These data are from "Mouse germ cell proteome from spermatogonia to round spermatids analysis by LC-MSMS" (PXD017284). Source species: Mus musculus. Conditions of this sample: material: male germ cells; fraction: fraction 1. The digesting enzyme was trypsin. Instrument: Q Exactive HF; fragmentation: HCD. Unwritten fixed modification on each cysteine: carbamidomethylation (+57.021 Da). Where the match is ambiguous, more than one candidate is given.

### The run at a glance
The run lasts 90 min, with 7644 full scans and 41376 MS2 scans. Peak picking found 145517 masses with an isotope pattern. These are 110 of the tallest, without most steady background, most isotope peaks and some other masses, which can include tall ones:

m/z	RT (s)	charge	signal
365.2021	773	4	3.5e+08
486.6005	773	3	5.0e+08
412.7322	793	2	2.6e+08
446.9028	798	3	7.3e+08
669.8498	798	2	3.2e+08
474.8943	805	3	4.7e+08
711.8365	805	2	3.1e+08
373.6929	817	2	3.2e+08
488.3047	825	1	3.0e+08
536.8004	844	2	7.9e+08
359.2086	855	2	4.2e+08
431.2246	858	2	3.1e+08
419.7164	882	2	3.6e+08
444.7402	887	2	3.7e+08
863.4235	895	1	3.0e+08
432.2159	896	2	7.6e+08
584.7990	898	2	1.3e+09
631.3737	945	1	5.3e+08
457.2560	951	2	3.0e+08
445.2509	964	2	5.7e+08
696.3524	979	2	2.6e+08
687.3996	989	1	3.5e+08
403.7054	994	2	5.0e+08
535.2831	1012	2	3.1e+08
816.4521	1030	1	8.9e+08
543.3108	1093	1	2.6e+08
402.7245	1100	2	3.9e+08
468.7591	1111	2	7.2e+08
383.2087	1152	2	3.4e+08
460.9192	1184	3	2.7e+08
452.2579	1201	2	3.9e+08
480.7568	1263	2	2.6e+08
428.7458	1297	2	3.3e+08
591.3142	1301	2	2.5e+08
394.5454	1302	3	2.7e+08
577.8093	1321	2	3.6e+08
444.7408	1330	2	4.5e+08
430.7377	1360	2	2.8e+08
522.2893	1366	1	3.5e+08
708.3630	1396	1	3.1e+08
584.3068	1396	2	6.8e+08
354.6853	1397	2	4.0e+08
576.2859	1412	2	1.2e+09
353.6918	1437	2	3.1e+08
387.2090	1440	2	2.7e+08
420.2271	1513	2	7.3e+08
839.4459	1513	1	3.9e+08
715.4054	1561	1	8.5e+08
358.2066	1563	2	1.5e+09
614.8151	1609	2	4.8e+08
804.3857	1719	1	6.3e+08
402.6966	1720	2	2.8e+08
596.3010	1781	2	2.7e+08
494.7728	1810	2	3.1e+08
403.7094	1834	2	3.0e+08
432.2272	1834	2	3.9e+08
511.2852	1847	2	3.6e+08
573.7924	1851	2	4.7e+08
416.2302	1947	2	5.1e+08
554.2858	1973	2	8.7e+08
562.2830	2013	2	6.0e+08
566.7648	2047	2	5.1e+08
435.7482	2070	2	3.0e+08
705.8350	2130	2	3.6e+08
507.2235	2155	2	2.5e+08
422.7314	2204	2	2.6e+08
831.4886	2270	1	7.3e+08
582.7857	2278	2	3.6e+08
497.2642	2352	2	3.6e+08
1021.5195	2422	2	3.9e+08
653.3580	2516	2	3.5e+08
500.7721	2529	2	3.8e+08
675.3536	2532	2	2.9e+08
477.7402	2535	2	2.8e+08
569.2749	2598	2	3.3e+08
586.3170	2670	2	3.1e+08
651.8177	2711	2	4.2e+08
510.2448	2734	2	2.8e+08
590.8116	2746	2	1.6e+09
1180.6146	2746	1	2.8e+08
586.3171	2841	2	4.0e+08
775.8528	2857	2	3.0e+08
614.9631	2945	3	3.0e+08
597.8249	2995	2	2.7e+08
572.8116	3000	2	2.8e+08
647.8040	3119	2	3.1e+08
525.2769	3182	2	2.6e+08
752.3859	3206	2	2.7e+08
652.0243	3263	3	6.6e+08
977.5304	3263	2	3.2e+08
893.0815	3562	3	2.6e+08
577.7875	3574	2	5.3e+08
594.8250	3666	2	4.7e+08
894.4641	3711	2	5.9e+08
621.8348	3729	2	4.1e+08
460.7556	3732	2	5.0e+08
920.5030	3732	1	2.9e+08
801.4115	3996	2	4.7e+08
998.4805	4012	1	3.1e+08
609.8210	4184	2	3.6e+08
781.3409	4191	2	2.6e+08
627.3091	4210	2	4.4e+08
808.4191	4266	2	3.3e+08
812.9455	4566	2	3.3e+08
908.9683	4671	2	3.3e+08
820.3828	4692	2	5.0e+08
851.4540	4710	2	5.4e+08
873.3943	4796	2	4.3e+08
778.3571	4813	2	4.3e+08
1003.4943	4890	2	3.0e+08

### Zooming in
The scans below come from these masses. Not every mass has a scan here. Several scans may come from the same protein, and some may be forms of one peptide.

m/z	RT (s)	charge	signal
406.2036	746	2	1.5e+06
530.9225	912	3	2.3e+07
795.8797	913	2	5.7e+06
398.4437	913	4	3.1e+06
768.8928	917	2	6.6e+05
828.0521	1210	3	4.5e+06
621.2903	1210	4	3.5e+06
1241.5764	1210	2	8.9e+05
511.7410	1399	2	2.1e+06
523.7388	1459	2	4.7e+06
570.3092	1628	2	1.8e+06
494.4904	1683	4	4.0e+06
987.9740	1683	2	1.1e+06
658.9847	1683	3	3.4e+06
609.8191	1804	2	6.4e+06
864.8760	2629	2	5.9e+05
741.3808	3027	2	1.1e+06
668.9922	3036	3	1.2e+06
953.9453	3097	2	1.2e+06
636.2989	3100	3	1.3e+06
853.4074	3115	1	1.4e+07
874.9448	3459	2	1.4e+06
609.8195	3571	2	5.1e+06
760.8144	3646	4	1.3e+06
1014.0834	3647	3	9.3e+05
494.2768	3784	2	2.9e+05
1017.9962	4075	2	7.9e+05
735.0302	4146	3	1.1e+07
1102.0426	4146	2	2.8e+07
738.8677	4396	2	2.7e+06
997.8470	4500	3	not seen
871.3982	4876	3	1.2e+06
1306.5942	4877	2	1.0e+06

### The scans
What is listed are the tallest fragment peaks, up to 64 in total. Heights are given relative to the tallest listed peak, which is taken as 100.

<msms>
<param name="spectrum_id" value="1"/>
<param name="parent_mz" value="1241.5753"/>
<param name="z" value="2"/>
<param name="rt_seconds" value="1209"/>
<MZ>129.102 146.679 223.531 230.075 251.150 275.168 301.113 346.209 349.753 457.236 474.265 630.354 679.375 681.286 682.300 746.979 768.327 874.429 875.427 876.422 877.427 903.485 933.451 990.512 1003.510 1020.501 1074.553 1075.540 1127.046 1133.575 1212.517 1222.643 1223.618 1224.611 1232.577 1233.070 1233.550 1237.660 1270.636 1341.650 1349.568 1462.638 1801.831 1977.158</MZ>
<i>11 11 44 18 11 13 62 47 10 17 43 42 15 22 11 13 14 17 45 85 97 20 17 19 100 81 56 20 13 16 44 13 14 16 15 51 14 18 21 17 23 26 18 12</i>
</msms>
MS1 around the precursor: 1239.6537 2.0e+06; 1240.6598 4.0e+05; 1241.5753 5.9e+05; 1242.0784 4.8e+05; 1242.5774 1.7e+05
Peak annotations: 275.168 -> y2, 346.209 -> y3, 474.265 -> y4, 630.354 -> y6, 933.451 -> y9, 1020.501 -> y10, 1133.575 -> y11, 1270.636 -> y12, 1341.650 -> y13, 1801.831 -> y18, 1127.046 -> y23²⁺, 230.075 -> b2, 301.113 -> b3, 681.286 -> b7, 768.327 -> b8, 1212.517 -> b13, 1349.568 -> b14, 1462.638 -> b15, 129.102 -> y1-H2O, 457.236 -> y4-NH3, 1232.577 -> prec-H2O²⁺, 1233.070 -> prec-NH3²⁺, 251.150 -> internal-HI
Sequences that fit:
* NDAVSGHSQSSAAHISSSEGVQAQK	secure, 99%
From: Ribosomal RNA processing protein 1 homolog B (Rrp1b, Q91YK2)

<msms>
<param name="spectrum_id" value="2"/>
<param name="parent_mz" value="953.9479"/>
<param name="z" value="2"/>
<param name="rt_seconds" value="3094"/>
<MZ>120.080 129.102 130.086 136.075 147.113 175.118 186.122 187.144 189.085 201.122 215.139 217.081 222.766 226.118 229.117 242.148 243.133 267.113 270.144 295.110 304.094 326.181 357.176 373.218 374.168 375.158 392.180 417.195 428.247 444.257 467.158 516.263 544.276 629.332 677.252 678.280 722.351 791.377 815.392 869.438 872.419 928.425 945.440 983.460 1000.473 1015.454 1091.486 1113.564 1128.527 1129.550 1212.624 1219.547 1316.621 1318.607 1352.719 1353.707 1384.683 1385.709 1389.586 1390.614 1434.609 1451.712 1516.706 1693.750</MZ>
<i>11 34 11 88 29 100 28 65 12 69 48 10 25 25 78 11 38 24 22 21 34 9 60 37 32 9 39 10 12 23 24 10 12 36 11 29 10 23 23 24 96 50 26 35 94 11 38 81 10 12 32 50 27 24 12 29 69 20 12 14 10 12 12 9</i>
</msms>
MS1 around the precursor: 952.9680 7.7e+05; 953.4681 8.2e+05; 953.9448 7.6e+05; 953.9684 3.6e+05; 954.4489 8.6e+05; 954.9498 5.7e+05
Peak annotations: 175.118 -> y1, 678.280 -> y5, 791.377 -> y6, 928.425 -> y7, 1091.486 -> y8, 1219.547 -> y9, 1318.607 -> y10, 215.139 -> b2, 187.144 -> a2, 945.440 -> prec-NH3²⁺, 417.195 -> internal-LSTD, 136.075 -> immonium Y
Sequences that fit:
* TLSTDAVQYHLQMEDR	secure, 98%
From: Fibronectin type-III domain-containing protein 3A (Fndc3a, Q8BX90)
Likely co-fragmented peptide: EVYMGNVIQGGEGQAPTR (2+, m/z 953.46): 229.117 -> b2, 373.218 -> y3, 392.180 -> b3, 444.257 -> y4, 629.332 -> y6, 815.392 -> y8, 872.419 -> y9, 1000.473 -> y10, 1113.564 -> y11, 1212.624 -> y12

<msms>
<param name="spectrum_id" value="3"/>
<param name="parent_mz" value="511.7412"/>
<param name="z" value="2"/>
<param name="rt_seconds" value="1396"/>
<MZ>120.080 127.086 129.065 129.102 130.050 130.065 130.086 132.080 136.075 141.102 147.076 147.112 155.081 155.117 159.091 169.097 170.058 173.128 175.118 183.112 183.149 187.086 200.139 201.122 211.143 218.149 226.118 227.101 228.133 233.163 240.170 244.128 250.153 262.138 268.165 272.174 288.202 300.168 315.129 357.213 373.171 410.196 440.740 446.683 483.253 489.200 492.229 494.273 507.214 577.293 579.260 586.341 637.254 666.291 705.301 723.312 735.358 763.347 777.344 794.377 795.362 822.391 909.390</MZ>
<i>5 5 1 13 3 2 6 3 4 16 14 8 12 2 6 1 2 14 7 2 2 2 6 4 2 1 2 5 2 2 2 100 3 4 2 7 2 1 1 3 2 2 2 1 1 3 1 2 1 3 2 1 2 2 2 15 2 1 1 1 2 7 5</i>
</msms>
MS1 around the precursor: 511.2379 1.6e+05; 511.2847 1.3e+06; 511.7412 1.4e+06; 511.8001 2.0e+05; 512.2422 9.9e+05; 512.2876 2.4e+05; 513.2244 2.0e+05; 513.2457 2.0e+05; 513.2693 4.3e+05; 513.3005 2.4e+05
Peak annotations: 147.112 -> y1, 262.138 -> y2, 492.229 -> y4, 579.260 -> y5, 666.291 -> y6, 723.312 -> y7, 909.390 -> y8, 300.168 -> b2, 129.102 -> y1-H2O, 130.086 -> y1-NH3, 244.128 -> y2-H2O, 373.171 -> y3-H2O, 705.301 -> y7-H2O, 446.683 -> y8-NH3²⁺, 272.174 -> a2, 159.091 -> immonium W
Sequences that fit:
* IWGSSTEDK	secure, 99%
From: mRNA (2'-O-methyladenosine-N(6)-)-methyltransferase (Pcif1, P59114)

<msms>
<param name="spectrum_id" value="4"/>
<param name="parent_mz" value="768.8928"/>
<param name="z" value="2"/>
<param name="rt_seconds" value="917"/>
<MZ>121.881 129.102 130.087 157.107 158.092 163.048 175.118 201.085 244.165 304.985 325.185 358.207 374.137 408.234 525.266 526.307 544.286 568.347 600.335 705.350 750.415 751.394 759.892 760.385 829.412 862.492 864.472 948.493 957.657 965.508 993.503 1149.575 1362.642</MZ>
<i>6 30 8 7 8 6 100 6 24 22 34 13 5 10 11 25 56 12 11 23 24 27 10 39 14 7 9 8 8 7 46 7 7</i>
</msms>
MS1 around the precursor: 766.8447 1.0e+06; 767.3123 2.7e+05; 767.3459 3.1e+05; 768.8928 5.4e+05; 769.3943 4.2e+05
Peak annotations: 175.118 -> y1, 544.286 -> y5, 829.412 -> y8, 864.472 -> b8, 993.503 -> b9, 157.107 -> y1-H2O, 158.092 -> y1-NH3, 965.508 -> a9, 759.892 -> prec-H2O²⁺, 760.385 -> prec-NH3²⁺
Sequences that fit:
* RLHATEGVEPGSQR	probable, 90%
From: Ubiquitin domain-containing protein 2 (Ubtd2, Q6PGH0)

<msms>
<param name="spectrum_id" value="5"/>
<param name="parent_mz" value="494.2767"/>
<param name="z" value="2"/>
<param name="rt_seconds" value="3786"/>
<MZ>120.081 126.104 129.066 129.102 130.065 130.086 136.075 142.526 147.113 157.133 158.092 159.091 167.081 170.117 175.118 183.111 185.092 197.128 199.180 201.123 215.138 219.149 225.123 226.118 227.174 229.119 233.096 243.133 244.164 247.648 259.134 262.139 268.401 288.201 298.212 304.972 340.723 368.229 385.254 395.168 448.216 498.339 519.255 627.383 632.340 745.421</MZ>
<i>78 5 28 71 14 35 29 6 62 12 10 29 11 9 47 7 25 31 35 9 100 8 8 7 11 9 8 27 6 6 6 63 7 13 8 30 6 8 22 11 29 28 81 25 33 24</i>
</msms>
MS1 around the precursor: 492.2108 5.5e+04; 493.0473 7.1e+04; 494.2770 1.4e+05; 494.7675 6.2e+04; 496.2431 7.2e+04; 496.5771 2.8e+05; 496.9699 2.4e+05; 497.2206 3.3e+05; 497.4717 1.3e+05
Peak annotations: 147.113 -> y1, 262.139 -> y2, 448.216 -> y3, 519.255 -> y4, 632.340 -> y5, 745.421 -> y6, 243.133 -> b2, 129.102 -> y1-H2O, 130.086 -> y1-NH3, 225.123 -> b2-H2O, 215.138 -> a2, 199.180 -> internal-IL-CO, 227.174 -> internal-IL, 298.212 -> internal-LIA, 159.091 -> immonium W
Sequences that fit:
* EILIAWDK	secure, 99%
From: TBC1 domain family member 4 (Tbc1d4, Q8BYJ6)

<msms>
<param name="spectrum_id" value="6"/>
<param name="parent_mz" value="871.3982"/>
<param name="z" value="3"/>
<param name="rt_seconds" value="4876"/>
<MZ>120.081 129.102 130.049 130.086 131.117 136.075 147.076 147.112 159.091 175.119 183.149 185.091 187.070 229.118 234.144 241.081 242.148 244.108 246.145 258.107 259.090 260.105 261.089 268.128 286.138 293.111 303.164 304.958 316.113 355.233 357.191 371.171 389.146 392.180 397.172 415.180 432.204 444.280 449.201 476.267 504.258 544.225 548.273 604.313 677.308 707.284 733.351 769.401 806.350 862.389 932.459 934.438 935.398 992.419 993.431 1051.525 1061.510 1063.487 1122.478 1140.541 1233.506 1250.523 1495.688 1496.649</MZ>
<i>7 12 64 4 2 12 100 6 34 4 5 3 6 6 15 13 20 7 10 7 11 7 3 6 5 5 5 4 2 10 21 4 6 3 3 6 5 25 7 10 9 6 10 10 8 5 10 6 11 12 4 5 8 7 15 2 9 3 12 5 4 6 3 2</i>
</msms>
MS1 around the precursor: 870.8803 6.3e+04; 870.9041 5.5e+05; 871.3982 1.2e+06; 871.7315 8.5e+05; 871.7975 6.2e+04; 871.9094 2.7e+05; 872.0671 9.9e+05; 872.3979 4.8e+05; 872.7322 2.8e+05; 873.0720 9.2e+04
Peak annotations: 147.112 -> y1, 234.144 -> y2, 444.280 -> y4, 604.313 -> y5, 733.351 -> y6, 862.389 -> y7, 993.431 -> y8, 1122.478 -> y9, 1250.523 -> y10, 242.148 -> b2, 355.233 -> b3, 769.401 -> b7, 932.459 -> b8, 1061.510 -> b9, 129.102 -> y1-H2O, 130.086 -> y1-NH3, 1233.506 -> y10-NH3, 286.138 -> internal-LDG, 371.171 -> internal-CPI, 389.146 -> internal-MQE, 392.180 -> internal-YEV, 415.180 -> internal-LDGE, 136.075 -> immonium Y
Sequences that fit:
* LQLLDGEYEVAMQEMEECPISK	secure, 99%
From: Polycomb protein Suz12 (Suz12, Q80U70)

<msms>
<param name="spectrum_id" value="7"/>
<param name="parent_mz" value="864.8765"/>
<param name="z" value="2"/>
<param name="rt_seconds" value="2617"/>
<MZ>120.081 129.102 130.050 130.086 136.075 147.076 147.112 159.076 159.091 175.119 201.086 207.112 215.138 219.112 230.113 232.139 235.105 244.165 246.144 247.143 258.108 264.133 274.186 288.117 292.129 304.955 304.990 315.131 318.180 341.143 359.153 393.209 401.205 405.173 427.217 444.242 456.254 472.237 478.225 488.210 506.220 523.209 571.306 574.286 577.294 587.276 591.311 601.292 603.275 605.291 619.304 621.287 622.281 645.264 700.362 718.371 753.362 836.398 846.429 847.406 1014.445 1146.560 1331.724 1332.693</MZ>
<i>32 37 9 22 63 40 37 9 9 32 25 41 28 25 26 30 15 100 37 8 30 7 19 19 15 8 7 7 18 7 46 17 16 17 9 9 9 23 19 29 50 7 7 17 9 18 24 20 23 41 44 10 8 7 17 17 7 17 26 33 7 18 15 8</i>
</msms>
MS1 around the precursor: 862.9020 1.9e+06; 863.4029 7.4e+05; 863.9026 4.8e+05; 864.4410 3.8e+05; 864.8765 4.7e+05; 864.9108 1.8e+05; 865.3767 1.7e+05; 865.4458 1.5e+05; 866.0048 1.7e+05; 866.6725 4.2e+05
Peak annotations: none made
Sequences that fit: none found

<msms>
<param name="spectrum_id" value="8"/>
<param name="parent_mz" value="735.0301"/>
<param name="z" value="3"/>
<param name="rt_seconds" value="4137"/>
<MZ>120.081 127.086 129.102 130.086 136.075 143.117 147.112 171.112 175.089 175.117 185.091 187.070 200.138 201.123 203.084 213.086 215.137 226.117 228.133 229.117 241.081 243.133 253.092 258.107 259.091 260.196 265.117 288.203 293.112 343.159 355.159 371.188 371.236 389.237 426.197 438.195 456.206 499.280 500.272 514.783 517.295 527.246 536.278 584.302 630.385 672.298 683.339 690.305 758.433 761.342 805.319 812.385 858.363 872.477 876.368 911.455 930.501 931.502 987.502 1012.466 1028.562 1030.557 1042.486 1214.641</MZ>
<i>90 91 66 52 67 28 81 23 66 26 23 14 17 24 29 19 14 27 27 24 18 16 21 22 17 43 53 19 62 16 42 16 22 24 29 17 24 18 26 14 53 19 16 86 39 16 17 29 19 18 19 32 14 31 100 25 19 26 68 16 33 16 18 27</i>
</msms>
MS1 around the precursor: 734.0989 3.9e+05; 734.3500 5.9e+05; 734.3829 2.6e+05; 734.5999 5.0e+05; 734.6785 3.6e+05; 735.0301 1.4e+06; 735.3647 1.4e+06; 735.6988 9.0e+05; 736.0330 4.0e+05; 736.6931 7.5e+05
Peak annotations: 147.112 -> y1, 260.196 -> y2, 389.237 -> y3, 517.295 -> y4, 630.385 -> y5, 758.433 -> y6, 872.477 -> y7, 987.502 -> y8, 1214.641 -> y11, 426.197 -> b4, 527.246 -> b5, 690.305 -> b6, 761.342 -> b7, 876.368 -> b8, 129.102 -> y1-H2O, 130.086 -> y1-NH3, 499.280 -> y4-H2O, 500.272 -> y4-NH3, 672.298 -> b6-H2O, 858.363 -> b8-H2O, 228.133 -> internal-IGG, 343.159 -> internal-LDN, 355.159 -> internal-PQE, 371.188 -> internal-IQE, 456.206 -> internal-PQET, 136.075 -> immonium Y
Sequences that fit:
* APQETYADIGGLDNQIQEIK	secure, 99%
From: 26S proteasome regulatory subunit 4 (Psmc1, P62192)

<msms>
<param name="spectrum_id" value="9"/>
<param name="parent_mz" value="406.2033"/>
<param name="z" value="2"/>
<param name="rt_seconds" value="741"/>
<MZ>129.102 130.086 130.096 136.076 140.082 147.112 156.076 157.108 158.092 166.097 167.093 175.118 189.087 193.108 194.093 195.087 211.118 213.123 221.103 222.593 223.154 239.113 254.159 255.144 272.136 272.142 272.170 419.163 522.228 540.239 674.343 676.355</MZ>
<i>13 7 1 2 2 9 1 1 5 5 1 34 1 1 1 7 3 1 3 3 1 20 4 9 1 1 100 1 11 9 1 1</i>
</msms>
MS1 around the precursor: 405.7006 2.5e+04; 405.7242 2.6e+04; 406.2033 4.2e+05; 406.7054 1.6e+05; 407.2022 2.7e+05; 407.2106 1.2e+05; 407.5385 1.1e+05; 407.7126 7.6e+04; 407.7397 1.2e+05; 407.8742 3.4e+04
Peak annotations: 175.118 -> y1, 272.170 -> y2, 674.343 -> y6, 239.113 -> b2, 540.239 -> b5, 157.108 -> y1-H2O, 158.092 -> y1-NH3, 254.159 -> y2-H2O, 255.144 -> y2-NH3, 221.103 -> b2-H2O, 522.228 -> b5-H2O, 211.118 -> a2, 189.087 -> internal-TS
Sequences that fit:
* HTSVDPR	probable, 95%
From: Pre-mRNA-processing factor 6 (Prpf6, Q91YR7)

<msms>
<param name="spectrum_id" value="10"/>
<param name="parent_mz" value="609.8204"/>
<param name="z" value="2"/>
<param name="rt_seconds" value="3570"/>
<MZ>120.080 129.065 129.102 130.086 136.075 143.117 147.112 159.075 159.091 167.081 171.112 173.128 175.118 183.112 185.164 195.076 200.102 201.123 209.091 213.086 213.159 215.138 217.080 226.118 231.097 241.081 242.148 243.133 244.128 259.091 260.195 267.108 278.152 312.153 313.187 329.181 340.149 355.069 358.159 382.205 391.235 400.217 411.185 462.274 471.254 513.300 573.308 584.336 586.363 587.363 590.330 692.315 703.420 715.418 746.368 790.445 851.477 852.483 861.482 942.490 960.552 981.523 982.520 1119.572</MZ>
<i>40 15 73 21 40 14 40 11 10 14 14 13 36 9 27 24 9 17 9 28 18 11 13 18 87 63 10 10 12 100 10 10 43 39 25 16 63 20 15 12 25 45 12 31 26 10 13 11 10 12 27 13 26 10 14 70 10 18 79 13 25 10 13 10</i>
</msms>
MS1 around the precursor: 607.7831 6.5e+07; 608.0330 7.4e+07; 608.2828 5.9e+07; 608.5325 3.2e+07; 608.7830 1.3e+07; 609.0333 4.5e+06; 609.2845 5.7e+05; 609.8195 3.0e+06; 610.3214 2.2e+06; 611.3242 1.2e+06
Peak annotations: 147.112 -> y1, 278.152 -> y2, 391.235 -> y3, 462.274 -> y4, 590.330 -> y5, 703.420 -> y6, 790.445 -> y7, 861.482 -> y8, 960.552 -> y9, 259.091 -> b2, 358.159 -> b3, 129.102 -> y1-H2O, 130.086 -> y1-NH3, 573.308 -> y5-NH3, 241.081 -> b2-H2O, 340.149 -> b3-H2O, 411.185 -> b4-H2O, 231.097 -> a2, 143.117 -> internal-VA-CO, 159.075 -> internal-AS, 171.112 -> internal-VA, 173.128 -> internal-SL-CO, 183.112 -> internal-SL-H2O, 200.102 -> internal-QA, 201.123 -> internal-SL, 242.148 -> internal-LQ, 313.187 -> internal-LQA, 329.181 -> internal-SLQ, 400.217 -> internal-ASLQ
Sequences that fit:
* EEVASLQAIMK	secure, 99%
From: Rab GTPase-binding effector protein 1 (Rabep1, O35551)

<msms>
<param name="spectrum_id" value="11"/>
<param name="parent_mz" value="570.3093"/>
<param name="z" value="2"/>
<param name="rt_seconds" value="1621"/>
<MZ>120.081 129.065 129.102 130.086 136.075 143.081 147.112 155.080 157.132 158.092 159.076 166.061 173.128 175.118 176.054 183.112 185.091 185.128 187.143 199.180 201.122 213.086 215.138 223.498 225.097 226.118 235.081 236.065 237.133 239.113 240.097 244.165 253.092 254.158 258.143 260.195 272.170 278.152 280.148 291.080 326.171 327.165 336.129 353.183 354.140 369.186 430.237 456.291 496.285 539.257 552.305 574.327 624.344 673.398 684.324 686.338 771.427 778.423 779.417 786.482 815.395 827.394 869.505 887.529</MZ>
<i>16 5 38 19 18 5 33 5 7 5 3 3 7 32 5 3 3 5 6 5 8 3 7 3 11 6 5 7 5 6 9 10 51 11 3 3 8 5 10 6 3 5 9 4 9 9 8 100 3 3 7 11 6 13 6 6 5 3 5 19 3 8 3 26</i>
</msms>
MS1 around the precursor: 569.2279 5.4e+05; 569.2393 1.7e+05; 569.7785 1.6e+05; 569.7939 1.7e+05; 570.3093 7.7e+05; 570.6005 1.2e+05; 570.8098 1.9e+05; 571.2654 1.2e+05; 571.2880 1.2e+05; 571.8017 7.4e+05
Peak annotations: 175.118 -> y1, 574.327 -> y5, 673.398 -> y6, 786.482 -> y7, 887.529 -> y8, 253.092 -> b2, 354.140 -> b3, 158.092 -> y1-NH3, 869.505 -> y8-H2O, 235.081 -> b2-H2O, 336.129 -> b3-H2O, 225.097 -> a2
Sequences that fit:
* DHTLVQTVAR	secure, 99%
From: Ribosomal RNA processing protein 1 homolog B (Rrp1b, Q91YK2)

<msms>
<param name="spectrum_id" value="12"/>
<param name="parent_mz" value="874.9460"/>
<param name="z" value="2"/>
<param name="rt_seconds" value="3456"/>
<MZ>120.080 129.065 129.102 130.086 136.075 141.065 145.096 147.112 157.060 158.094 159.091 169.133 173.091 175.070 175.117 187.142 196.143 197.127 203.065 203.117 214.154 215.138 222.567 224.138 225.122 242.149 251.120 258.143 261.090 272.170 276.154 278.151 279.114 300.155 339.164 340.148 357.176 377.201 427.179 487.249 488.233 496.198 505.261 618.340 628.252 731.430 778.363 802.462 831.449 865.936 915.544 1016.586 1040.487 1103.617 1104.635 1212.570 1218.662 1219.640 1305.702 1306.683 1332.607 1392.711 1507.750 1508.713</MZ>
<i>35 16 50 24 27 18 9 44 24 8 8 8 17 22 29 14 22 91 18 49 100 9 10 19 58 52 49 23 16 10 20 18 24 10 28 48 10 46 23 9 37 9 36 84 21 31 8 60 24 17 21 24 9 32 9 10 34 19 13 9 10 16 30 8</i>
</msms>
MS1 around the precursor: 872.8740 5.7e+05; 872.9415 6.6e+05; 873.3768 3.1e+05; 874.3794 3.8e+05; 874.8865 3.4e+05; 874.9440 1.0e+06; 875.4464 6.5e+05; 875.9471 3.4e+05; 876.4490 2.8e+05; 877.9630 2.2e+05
Peak annotations: 147.112 -> y1, 276.154 -> y2, 377.201 -> y3, 505.261 -> y4, 618.340 -> y5, 731.430 -> y6, 802.462 -> y7, 915.544 -> y8, 1016.586 -> y9, 1103.617 -> y10, 1218.662 -> y11, 1305.702 -> y12, 1392.711 -> y13, 1507.750 -> y14, 242.149 -> b2, 357.176 -> b3, 129.102 -> y1-H2O, 130.086 -> y1-NH3, 258.143 -> y2-H2O, 487.249 -> y4-H2O, 488.233 -> y4-NH3, 224.138 -> b2-H2O, 225.122 -> b2-NH3, 339.164 -> b3-H2O, 340.148 -> b3-NH3, 427.179 -> b4-NH3, 628.252 -> b6-H2O, 214.154 -> a2, 865.936 -> prec-H2O²⁺, 157.060 -> internal-SS-H2O, 175.070 -> internal-SS, 187.142 -> internal-TI-CO, 197.127 -> internal-TI-H2O, 203.065 -> internal-DS, 215.138 -> internal-TI
Sequences that fit:
* QLDSSN(deam)STIAILQTEK	secure, 99%
From: General vesicular transport factor p115 (Uso1, Q9Z1Z0)

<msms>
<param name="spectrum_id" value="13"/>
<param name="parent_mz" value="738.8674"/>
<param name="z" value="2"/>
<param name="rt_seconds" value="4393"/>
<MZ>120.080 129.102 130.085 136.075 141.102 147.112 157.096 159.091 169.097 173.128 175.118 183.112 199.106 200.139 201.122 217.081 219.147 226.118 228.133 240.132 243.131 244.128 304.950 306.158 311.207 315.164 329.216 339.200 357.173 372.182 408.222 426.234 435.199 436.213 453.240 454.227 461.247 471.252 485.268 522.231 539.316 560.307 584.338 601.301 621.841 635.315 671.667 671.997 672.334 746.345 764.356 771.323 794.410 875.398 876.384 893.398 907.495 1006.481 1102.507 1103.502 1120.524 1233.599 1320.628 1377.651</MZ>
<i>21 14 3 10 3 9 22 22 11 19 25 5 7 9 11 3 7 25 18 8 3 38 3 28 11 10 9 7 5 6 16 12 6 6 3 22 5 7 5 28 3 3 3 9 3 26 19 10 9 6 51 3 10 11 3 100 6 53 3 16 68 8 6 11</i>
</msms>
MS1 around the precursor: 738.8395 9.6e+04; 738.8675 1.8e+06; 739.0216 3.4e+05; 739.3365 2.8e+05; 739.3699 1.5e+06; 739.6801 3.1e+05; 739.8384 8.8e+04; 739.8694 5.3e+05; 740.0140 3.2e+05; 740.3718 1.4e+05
Peak annotations: 147.112 -> y1, 893.398 -> y7, 1006.481 -> y8, 200.139 -> b2, 471.252 -> b5, 584.338 -> b6, 129.102 -> y1-H2O, 130.085 -> y1-NH3, 244.128 -> y2-H2O, 875.398 -> y7-H2O, 876.384 -> y7-NH3, 183.112 -> b2-NH3, 453.240 -> b5-H2O, 454.227 -> b5-NH3
Sequences that fit:
* KAPSSLIDDCKDK	probable, 90%
From: TBC1 domain family member 4 (Tbc1d4, Q8BYJ6)

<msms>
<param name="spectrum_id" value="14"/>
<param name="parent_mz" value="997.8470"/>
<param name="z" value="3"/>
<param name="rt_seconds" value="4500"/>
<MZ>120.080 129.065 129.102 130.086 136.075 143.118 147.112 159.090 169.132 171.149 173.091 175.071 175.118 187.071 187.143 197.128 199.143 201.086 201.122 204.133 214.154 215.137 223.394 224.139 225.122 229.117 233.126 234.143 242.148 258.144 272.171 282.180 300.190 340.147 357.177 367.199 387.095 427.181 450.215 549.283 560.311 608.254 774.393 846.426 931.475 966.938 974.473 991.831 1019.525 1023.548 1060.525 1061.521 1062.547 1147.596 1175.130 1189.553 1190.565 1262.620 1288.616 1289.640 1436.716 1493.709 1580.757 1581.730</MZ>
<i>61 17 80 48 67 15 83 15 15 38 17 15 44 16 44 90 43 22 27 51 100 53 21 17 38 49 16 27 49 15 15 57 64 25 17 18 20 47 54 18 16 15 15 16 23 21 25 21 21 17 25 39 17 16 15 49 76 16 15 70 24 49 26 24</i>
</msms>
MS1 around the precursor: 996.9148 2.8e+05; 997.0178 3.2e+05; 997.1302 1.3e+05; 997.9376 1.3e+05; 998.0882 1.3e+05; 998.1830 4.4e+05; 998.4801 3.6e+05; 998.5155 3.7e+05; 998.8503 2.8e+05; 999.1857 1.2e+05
Relative to scan 12, this peptide measures about 1242.64 Da heavier. Recurring here: that scan's b2, b3 and y1.
Peak annotations: 147.112 -> y1, 234.143 -> y2, 450.215 -> y4, 549.283 -> y5, 1019.525 -> y9, 1147.596 -> y10, 1262.620 -> y11, 931.475 -> y16²⁺, 1023.548 -> y18²⁺, 242.148 -> b2, 357.177 -> b3, 129.102 -> y1-H2O, 130.086 -> y1-NH3, 774.393 -> y7-NH3, 224.139 -> b2-H2O, 225.122 -> b2-NH3, 340.147 -> b3-NH3, 427.181 -> b4-NH3, 214.154 -> a2, 991.831 -> prec-H2O³⁺
Sequences that fit:
* QLDSSNSTIAILQTEKDKLDLEVTDSK	probable, 90%
From: General vesicular transport factor p115 (Uso1, Q9Z1Z0)

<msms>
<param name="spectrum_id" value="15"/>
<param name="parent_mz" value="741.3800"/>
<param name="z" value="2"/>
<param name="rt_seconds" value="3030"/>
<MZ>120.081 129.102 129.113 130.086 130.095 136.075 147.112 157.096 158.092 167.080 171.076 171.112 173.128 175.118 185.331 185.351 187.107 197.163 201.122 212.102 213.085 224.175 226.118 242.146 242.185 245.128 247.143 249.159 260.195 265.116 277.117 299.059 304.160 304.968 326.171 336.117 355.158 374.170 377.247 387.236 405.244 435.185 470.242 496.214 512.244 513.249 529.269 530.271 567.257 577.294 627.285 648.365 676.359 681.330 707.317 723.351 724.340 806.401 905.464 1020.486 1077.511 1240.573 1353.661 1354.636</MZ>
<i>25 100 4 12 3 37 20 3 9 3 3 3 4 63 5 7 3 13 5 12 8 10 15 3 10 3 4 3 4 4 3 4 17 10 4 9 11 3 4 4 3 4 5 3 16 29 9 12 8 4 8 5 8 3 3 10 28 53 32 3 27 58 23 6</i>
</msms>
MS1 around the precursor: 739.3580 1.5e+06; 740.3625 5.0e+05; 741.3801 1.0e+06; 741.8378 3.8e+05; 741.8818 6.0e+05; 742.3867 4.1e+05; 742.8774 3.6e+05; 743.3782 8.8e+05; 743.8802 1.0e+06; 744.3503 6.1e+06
Peak annotations: 175.118 -> y1, 304.160 -> y2, 806.401 -> y6, 905.464 -> y7, 1020.486 -> y8, 1077.511 -> y9, 1240.573 -> y10, 1353.661 -> y11, 242.185 -> b2, 405.244 -> b3, 577.294 -> b5, 676.359 -> b6, 158.092 -> y1-NH3, 224.175 -> b2-H2O, 387.236 -> b3-H2O, 377.247 -> a3, 648.365 -> a6, 336.117 -> internal-YGD, 435.185 -> internal-YGDV, 129.113 -> immonium R, 136.075 -> immonium Y
Sequences that fit:
* KLYGDVPYIEER	secure, 99%
From: CTP synthase 2 (Ctps2, P70303)

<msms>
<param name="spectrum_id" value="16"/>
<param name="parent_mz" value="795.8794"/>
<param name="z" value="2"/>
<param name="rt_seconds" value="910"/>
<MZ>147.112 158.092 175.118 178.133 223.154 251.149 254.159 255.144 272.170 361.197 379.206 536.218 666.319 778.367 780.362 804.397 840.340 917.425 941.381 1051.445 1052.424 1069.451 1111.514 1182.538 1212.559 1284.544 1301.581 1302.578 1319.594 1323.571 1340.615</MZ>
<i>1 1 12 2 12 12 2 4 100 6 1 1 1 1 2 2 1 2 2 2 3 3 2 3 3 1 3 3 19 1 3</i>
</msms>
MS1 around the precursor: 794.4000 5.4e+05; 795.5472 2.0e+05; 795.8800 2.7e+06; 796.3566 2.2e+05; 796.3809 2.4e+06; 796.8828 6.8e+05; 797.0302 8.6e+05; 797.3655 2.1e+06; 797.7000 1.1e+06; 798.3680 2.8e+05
Relative to scan 9, the neutral mass is about 779.35 Da heavier. Shared peaks include that scan's y1 and y2. Shifted by that mass: that scan's b5 to 1319.594 (b12 here).
Peak annotations: 175.118 -> y1, 272.170 -> y2, 1111.514 -> y10, 1212.559 -> y11, 1340.615 -> y12, 251.149 -> b2, 379.206 -> b3, 666.319 -> b6, 780.362 -> b7, 917.425 -> b8, 1319.594 -> b12, 158.092 -> y1-NH3, 254.159 -> y2-H2O, 255.144 -> y2-NH3, 361.197 -> b3-H2O, 1301.581 -> b12-H2O, 1302.578 -> b12-NH3, 223.154 -> a2
Sequences that fit:
* HLQTGENHTSVDPR	secure, 99%
From: Pre-mRNA-processing factor 6 (Prpf6, Q91YR7)

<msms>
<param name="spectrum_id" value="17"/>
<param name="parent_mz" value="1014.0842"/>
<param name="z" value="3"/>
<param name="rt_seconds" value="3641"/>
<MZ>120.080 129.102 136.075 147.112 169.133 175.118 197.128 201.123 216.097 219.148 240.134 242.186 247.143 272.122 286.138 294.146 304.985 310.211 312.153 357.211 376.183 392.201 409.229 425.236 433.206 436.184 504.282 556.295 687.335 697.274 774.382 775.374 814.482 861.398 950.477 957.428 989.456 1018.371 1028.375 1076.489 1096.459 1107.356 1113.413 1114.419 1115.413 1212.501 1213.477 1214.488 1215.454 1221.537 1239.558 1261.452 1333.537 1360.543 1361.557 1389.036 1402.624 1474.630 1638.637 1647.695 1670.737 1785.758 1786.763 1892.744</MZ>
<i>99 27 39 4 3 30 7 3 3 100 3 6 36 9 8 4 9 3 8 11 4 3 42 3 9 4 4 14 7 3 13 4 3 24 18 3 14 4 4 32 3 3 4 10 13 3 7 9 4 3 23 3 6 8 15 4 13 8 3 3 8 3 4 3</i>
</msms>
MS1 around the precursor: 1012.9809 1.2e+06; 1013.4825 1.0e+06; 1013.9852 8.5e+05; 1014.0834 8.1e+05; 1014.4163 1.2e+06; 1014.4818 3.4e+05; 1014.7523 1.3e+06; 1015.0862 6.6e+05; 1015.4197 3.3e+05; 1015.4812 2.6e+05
Peak annotations: 175.118 -> y1, 409.229 -> y3, 556.295 -> y4, 687.335 -> y5, 861.398 -> y7, 989.456 -> y8, 1076.489 -> y9, 1239.558 -> y10, 1402.624 -> y11, 1647.695 -> y13, 1096.459 -> y17²⁺, 247.143 -> b2, 376.183 -> b3, 433.206 -> b4, 697.274 -> b12²⁺, 1638.637 -> b14, 392.201 -> y3-NH3, 1221.537 -> y10-H2O, 1389.036 -> y23-NH3²⁺, 219.148 -> a2, 216.097 -> internal-SQ, 272.122 -> internal-GVD, 286.138 -> internal-VEG, 120.080 -> immonium F, 136.075 -> immonium Y
Sequences that fit:
* FVEGVDSDYHDENMYYSQSSMFPHR	secure, 99%
From: CCR4-NOT transcription complex subunit 2 (Cnot2, Q8C5L3)

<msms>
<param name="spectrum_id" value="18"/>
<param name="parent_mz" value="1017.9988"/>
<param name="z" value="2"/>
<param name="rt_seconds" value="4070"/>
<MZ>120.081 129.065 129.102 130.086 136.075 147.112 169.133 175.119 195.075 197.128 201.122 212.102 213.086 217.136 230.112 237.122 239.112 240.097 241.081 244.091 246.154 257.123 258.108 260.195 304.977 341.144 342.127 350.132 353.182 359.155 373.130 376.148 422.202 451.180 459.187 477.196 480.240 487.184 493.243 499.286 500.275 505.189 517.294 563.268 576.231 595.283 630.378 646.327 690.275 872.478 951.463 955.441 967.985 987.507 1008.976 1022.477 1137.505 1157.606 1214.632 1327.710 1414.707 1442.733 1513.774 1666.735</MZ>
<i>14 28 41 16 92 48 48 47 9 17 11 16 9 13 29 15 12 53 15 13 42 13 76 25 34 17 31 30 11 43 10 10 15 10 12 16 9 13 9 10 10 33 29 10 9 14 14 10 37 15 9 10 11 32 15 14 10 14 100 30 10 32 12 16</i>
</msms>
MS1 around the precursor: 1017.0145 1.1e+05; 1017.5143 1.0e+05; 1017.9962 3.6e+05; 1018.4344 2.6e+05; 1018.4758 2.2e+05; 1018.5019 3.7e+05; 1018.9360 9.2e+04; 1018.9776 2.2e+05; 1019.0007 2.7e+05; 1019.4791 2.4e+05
Against scan 8, this peptide measures about 168.09 Da lighter. The peaks in common include that scan's y1, y2, y4, y5, y7, y8 and y11. Shifted by that mass: that scan's b4 to 258.108 (b2 here), b5 to 359.155 (b3 here).
Peak annotations: 147.112 -> y1, 260.195 -> y2, 517.294 -> y4, 630.378 -> y5, 872.478 -> y7, 987.507 -> y8, 1157.606 -> y10, 1214.632 -> y11, 1327.710 -> y12, 1442.733 -> y13, 1513.774 -> y14, 258.108 -> b2, 359.155 -> b3, 129.102 -> y1-H2O, 130.086 -> y1-NH3, 499.286 -> y4-H2O, 500.275 -> y4-NH3, 240.097 -> b2-H2O, 241.081 -> b2-NH3, 341.144 -> b3-H2O, 342.127 -> b3-NH3, 505.189 -> b4-NH3, 576.231 -> b5-NH3, 690.275 -> b6-H2O, 230.112 -> a2, 350.132 -> internal-YAD, 451.180 -> internal-TYAD, 136.075 -> immonium Y
Sequences that fit:
* QETYADIGGLDNQIQEIK	secure, 99%
From: 26S proteasome regulatory subunit 4 (Psmc1, P62192)

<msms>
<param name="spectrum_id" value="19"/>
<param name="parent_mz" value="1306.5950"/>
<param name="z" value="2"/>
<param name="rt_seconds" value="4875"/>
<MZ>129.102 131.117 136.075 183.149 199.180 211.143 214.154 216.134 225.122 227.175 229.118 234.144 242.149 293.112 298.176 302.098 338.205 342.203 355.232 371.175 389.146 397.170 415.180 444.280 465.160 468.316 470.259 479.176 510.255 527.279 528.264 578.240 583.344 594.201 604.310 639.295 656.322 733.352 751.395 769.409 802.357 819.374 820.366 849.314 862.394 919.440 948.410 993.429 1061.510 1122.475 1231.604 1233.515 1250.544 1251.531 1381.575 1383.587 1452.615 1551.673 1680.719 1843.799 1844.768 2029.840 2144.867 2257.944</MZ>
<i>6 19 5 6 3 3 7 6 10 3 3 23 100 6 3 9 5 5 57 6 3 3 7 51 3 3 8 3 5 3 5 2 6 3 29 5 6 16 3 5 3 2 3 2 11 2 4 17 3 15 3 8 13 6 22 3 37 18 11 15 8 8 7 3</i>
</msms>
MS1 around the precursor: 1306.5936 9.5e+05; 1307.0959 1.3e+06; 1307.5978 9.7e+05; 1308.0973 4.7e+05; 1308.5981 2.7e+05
Same neutral mass as scan 6, at another charge and at about the same time. The peaks in common include scan 6's y2, y4, y5, y6, y7, y8, y9 and y10.
Peak annotations: 234.144 -> y2, 444.280 -> y4, 604.310 -> y5, 733.352 -> y6, 862.394 -> y7, 993.429 -> y8, 1122.475 -> y9, 1250.544 -> y10, 1381.575 -> y11, 1452.615 -> y12, 1551.673 -> y13, 1680.719 -> y14, 1843.799 -> y15, 2029.840 -> y17, 2144.867 -> y18, 2257.944 -> y19, 242.149 -> b2, 355.232 -> b3, 468.316 -> b4, 583.344 -> b5, 769.409 -> b7, 1061.510 -> b9, 1231.604 -> b11, 129.102 -> y1-H2O, 216.134 -> y2-H2O, 1233.515 -> y10-NH3, 225.122 -> b2-NH3, 338.205 -> b3-NH3, 751.395 -> b7-H2O, 214.154 -> a2, 183.149 -> internal-PI-CO, 199.180 -> internal-LL-CO, 211.143 -> internal-PI, 227.175 -> internal-LL, 229.118 -> internal-LD, 293.112 -> internal-EY, 298.176 -> internal-PIS, 302.098 -> internal-DGE, 342.203 -> internal-LLD, 371.175 -> internal-CPI, 389.146 -> internal-MQE, 415.180 -> internal-LDGE, 465.160 -> internal-DGEY, 470.259 -> internal-QLLD, 479.176 -> internal-GEYE, 136.075 -> immonium Y
Sequences that fit:
* LQLLDGEYEVAMQEMEECPISK	secure, 99%
From: Polycomb protein Suz12 (Suz12, Q80U70)

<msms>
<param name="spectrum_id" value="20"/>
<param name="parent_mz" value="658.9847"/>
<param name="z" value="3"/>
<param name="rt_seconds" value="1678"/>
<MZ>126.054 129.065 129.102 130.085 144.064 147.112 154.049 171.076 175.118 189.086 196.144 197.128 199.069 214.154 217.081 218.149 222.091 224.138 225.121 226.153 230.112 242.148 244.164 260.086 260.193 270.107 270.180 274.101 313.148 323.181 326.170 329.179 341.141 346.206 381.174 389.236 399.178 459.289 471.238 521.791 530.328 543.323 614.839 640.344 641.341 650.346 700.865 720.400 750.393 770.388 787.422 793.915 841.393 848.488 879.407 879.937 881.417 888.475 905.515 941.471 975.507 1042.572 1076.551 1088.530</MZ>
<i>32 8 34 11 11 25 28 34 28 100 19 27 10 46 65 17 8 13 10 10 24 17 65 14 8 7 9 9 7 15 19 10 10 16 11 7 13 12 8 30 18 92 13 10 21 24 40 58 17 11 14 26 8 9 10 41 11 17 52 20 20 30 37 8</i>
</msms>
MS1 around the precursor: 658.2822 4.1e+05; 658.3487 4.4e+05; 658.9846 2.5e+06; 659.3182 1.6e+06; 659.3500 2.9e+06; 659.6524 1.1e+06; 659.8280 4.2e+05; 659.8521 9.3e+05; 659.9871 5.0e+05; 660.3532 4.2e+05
Peak annotations: 175.118 -> y1, 720.400 -> y6, 848.488 -> y7, 905.515 -> y8, 1042.572 -> y9, 521.791 -> y9²⁺, 614.839 -> y11²⁺, 700.865 -> y13²⁺, 750.393 -> y14²⁺, 793.915 -> y15²⁺, 879.937 -> y17²⁺, 217.081 -> b2, 274.101 -> b3, 199.069 -> b2-H2O, 189.086 -> a2, 260.086 -> internal-GDS, 323.181 -> internal-HGK
Sequences that fit:
* SEGDSVGDSVHGKPSVVYR	secure, 99%
From: Protein RER1 (Rer1, Q9CQU3)

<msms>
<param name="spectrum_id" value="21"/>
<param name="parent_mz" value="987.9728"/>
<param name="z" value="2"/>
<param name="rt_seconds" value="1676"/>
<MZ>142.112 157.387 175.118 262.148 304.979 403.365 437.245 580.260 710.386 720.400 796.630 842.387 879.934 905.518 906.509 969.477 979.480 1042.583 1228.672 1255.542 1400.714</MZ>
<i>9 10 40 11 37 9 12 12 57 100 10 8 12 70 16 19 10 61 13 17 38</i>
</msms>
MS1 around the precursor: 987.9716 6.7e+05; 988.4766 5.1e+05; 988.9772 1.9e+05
Same neutral mass as scan 20, in a different charge state and at about the same time. The peaks in common include scan 20's y1, y6, y8, y9 and y17²⁺.
Peak annotations: 175.118 -> y1, 437.245 -> y3, 720.400 -> y6, 905.518 -> y8, 1042.583 -> y9, 1228.672 -> y11, 1400.714 -> y13, 879.934 -> y17²⁺, 1255.542 -> b13
Sequences that fit:
* SEGDSVGDSVHGKPSVVYR	probable, 90%
From: Protein RER1 (Rer1, Q9CQU3)

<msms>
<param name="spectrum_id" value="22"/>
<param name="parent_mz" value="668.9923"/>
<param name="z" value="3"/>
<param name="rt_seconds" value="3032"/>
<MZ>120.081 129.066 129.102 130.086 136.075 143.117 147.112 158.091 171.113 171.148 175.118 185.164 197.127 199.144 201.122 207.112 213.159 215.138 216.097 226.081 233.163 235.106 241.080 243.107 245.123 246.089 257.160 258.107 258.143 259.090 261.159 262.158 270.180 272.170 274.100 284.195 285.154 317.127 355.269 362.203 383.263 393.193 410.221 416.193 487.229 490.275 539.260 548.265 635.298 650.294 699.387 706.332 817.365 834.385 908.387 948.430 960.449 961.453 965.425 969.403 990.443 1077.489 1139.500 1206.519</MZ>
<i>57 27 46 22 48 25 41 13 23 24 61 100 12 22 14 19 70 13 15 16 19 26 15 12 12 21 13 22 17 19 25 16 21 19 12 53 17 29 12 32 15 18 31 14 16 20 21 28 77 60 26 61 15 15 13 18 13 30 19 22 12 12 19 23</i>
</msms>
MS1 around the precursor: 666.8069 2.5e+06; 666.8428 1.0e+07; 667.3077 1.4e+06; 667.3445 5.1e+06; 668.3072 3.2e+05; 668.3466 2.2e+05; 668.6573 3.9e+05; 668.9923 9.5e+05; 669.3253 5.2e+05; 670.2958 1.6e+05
Peak annotations: 147.112 -> y1, 362.203 -> y3, 548.265 -> y5, 635.298 -> y6, 706.332 -> y7, 834.385 -> y8, 948.430 -> y9, 1077.489 -> y10, 1206.519 -> y11, 213.159 -> b2, 284.195 -> b3, 383.263 -> b4, 699.387 -> b7, 129.102 -> y1-H2O, 130.086 -> y1-NH3, 257.160 -> y2-H2O, 258.143 -> y2-NH3, 817.365 -> y8-NH3, 185.164 -> a2, 355.269 -> a4, 216.097 -> internal-ASG, 274.100 -> internal-SGE, 285.154 -> internal-NAV, 317.127 -> internal-MNA, 416.193 -> internal-AVMN
Sequences that fit:
* VIAVMNAVEENQASGESQK isolated at M+1	secure, 99%
From: DNA (cytosine-5)-methyltransferase 3A (Dnmt3a, O88508)

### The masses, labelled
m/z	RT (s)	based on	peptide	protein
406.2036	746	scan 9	HTSVDPR	Prpf6
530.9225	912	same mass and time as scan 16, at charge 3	HLQTGENHTSVDPR	Prpf6
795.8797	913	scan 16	HLQTGENHTSVDPR	Prpf6
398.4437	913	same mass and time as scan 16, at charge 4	HLQTGENHTSVDPR	Prpf6
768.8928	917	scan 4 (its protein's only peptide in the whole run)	RLHATEGVEPGSQR	Ubtd2 (rests on one peptide)
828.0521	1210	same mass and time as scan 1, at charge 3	NDAVSGHSQSSAAHISSSEGVQAQK	Rrp1b
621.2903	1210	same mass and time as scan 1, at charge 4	NDAVSGHSQSSAAHISSSEGVQAQK	Rrp1b
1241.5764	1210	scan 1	NDAVSGHSQSSAAHISSSEGVQAQK	Rrp1b
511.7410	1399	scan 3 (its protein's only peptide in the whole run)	IWGSSTEDK	Pcif1 (rests on one peptide)
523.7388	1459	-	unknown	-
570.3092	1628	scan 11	DHTLVQTVAR	Rrp1b
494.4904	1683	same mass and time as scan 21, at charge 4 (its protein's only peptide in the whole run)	SEGDSVGDSVHGKPSVVYR	Rer1 (rests on one peptide)
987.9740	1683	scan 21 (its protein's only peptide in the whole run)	SEGDSVGDSVHGKPSVVYR	Rer1 (rests on one peptide)
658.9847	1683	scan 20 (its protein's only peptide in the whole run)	SEGDSVGDSVHGKPSVVYR	Rer1 (rests on one peptide)
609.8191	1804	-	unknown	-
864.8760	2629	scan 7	unknown	-
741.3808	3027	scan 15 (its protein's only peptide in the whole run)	KLYGDVPYIEER	Ctps2 (rests on one peptide)
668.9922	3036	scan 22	VIAVMNAVEENQASGESQK isolated at M+1	Dnmt3a
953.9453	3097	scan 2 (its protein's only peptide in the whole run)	TLSTDAVQYHLQMEDR	Fndc3a (rests on one peptide)
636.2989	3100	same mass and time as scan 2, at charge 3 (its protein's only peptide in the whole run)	TLSTDAVQYHLQMEDR	Fndc3a (rests on one peptide)
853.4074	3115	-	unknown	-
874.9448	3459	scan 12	QLDSSN(deam)STIAILQTEK	Uso1
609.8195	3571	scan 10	EEVASLQAIMK	Rabep1
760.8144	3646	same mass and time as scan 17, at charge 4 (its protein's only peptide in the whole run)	FVEGVDSDYHDENMYYSQSSMFPHR	Cnot2 (rests on one peptide)
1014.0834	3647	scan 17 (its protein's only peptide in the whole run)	FVEGVDSDYHDENMYYSQSSMFPHR	Cnot2 (rests on one peptide)
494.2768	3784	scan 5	EILIAWDK	Tbc1d4
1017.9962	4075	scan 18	QETYADIGGLDNQIQEIK	Psmc1
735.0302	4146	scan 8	APQETYADIGGLDNQIQEIK	Psmc1
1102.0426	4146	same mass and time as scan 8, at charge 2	APQETYADIGGLDNQIQEIK	Psmc1
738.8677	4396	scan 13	KAPSSLIDDCKDK	Tbc1d4
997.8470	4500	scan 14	QLDSSNSTIAILQTEKDKLDLEVTDSK	Uso1
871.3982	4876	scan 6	LQLLDGEYEVAMQEMEECPISK	Suz12
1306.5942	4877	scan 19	LQLLDGEYEVAMQEMEECPISK	Suz12

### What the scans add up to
- Scans 1 and 11: 2 peptides of Ribosomal RNA processing protein 1 homolog B (Rrp1b, Q91YK2). These scans cover residues 205-214 and 479-503 of its 724 residues.
- Scans 5 and 13: 2 peptides of TBC1 domain family member 4 (Tbc1d4, Q8BYJ6). These scans cover residues 216-228 and 897-904 of its 1307 residues.
- Scans 8 and 18: 2 peptides of 26S proteasome regulatory subunit 4 (Psmc1, P62192). These scans cover residues 179-198 of its 440 residues.
- Scans 9 and 16: 2 peptides of Pre-mRNA-processing factor 6 (Prpf6, Q91YR7). These scans cover residues 190-203 of its 941 residues.
- Scans 12 and 14: 2 peptides of General vesicular transport factor p115 (Uso1, Q9Z1Z0). These scans cover residues 877-903 of its 959 residues.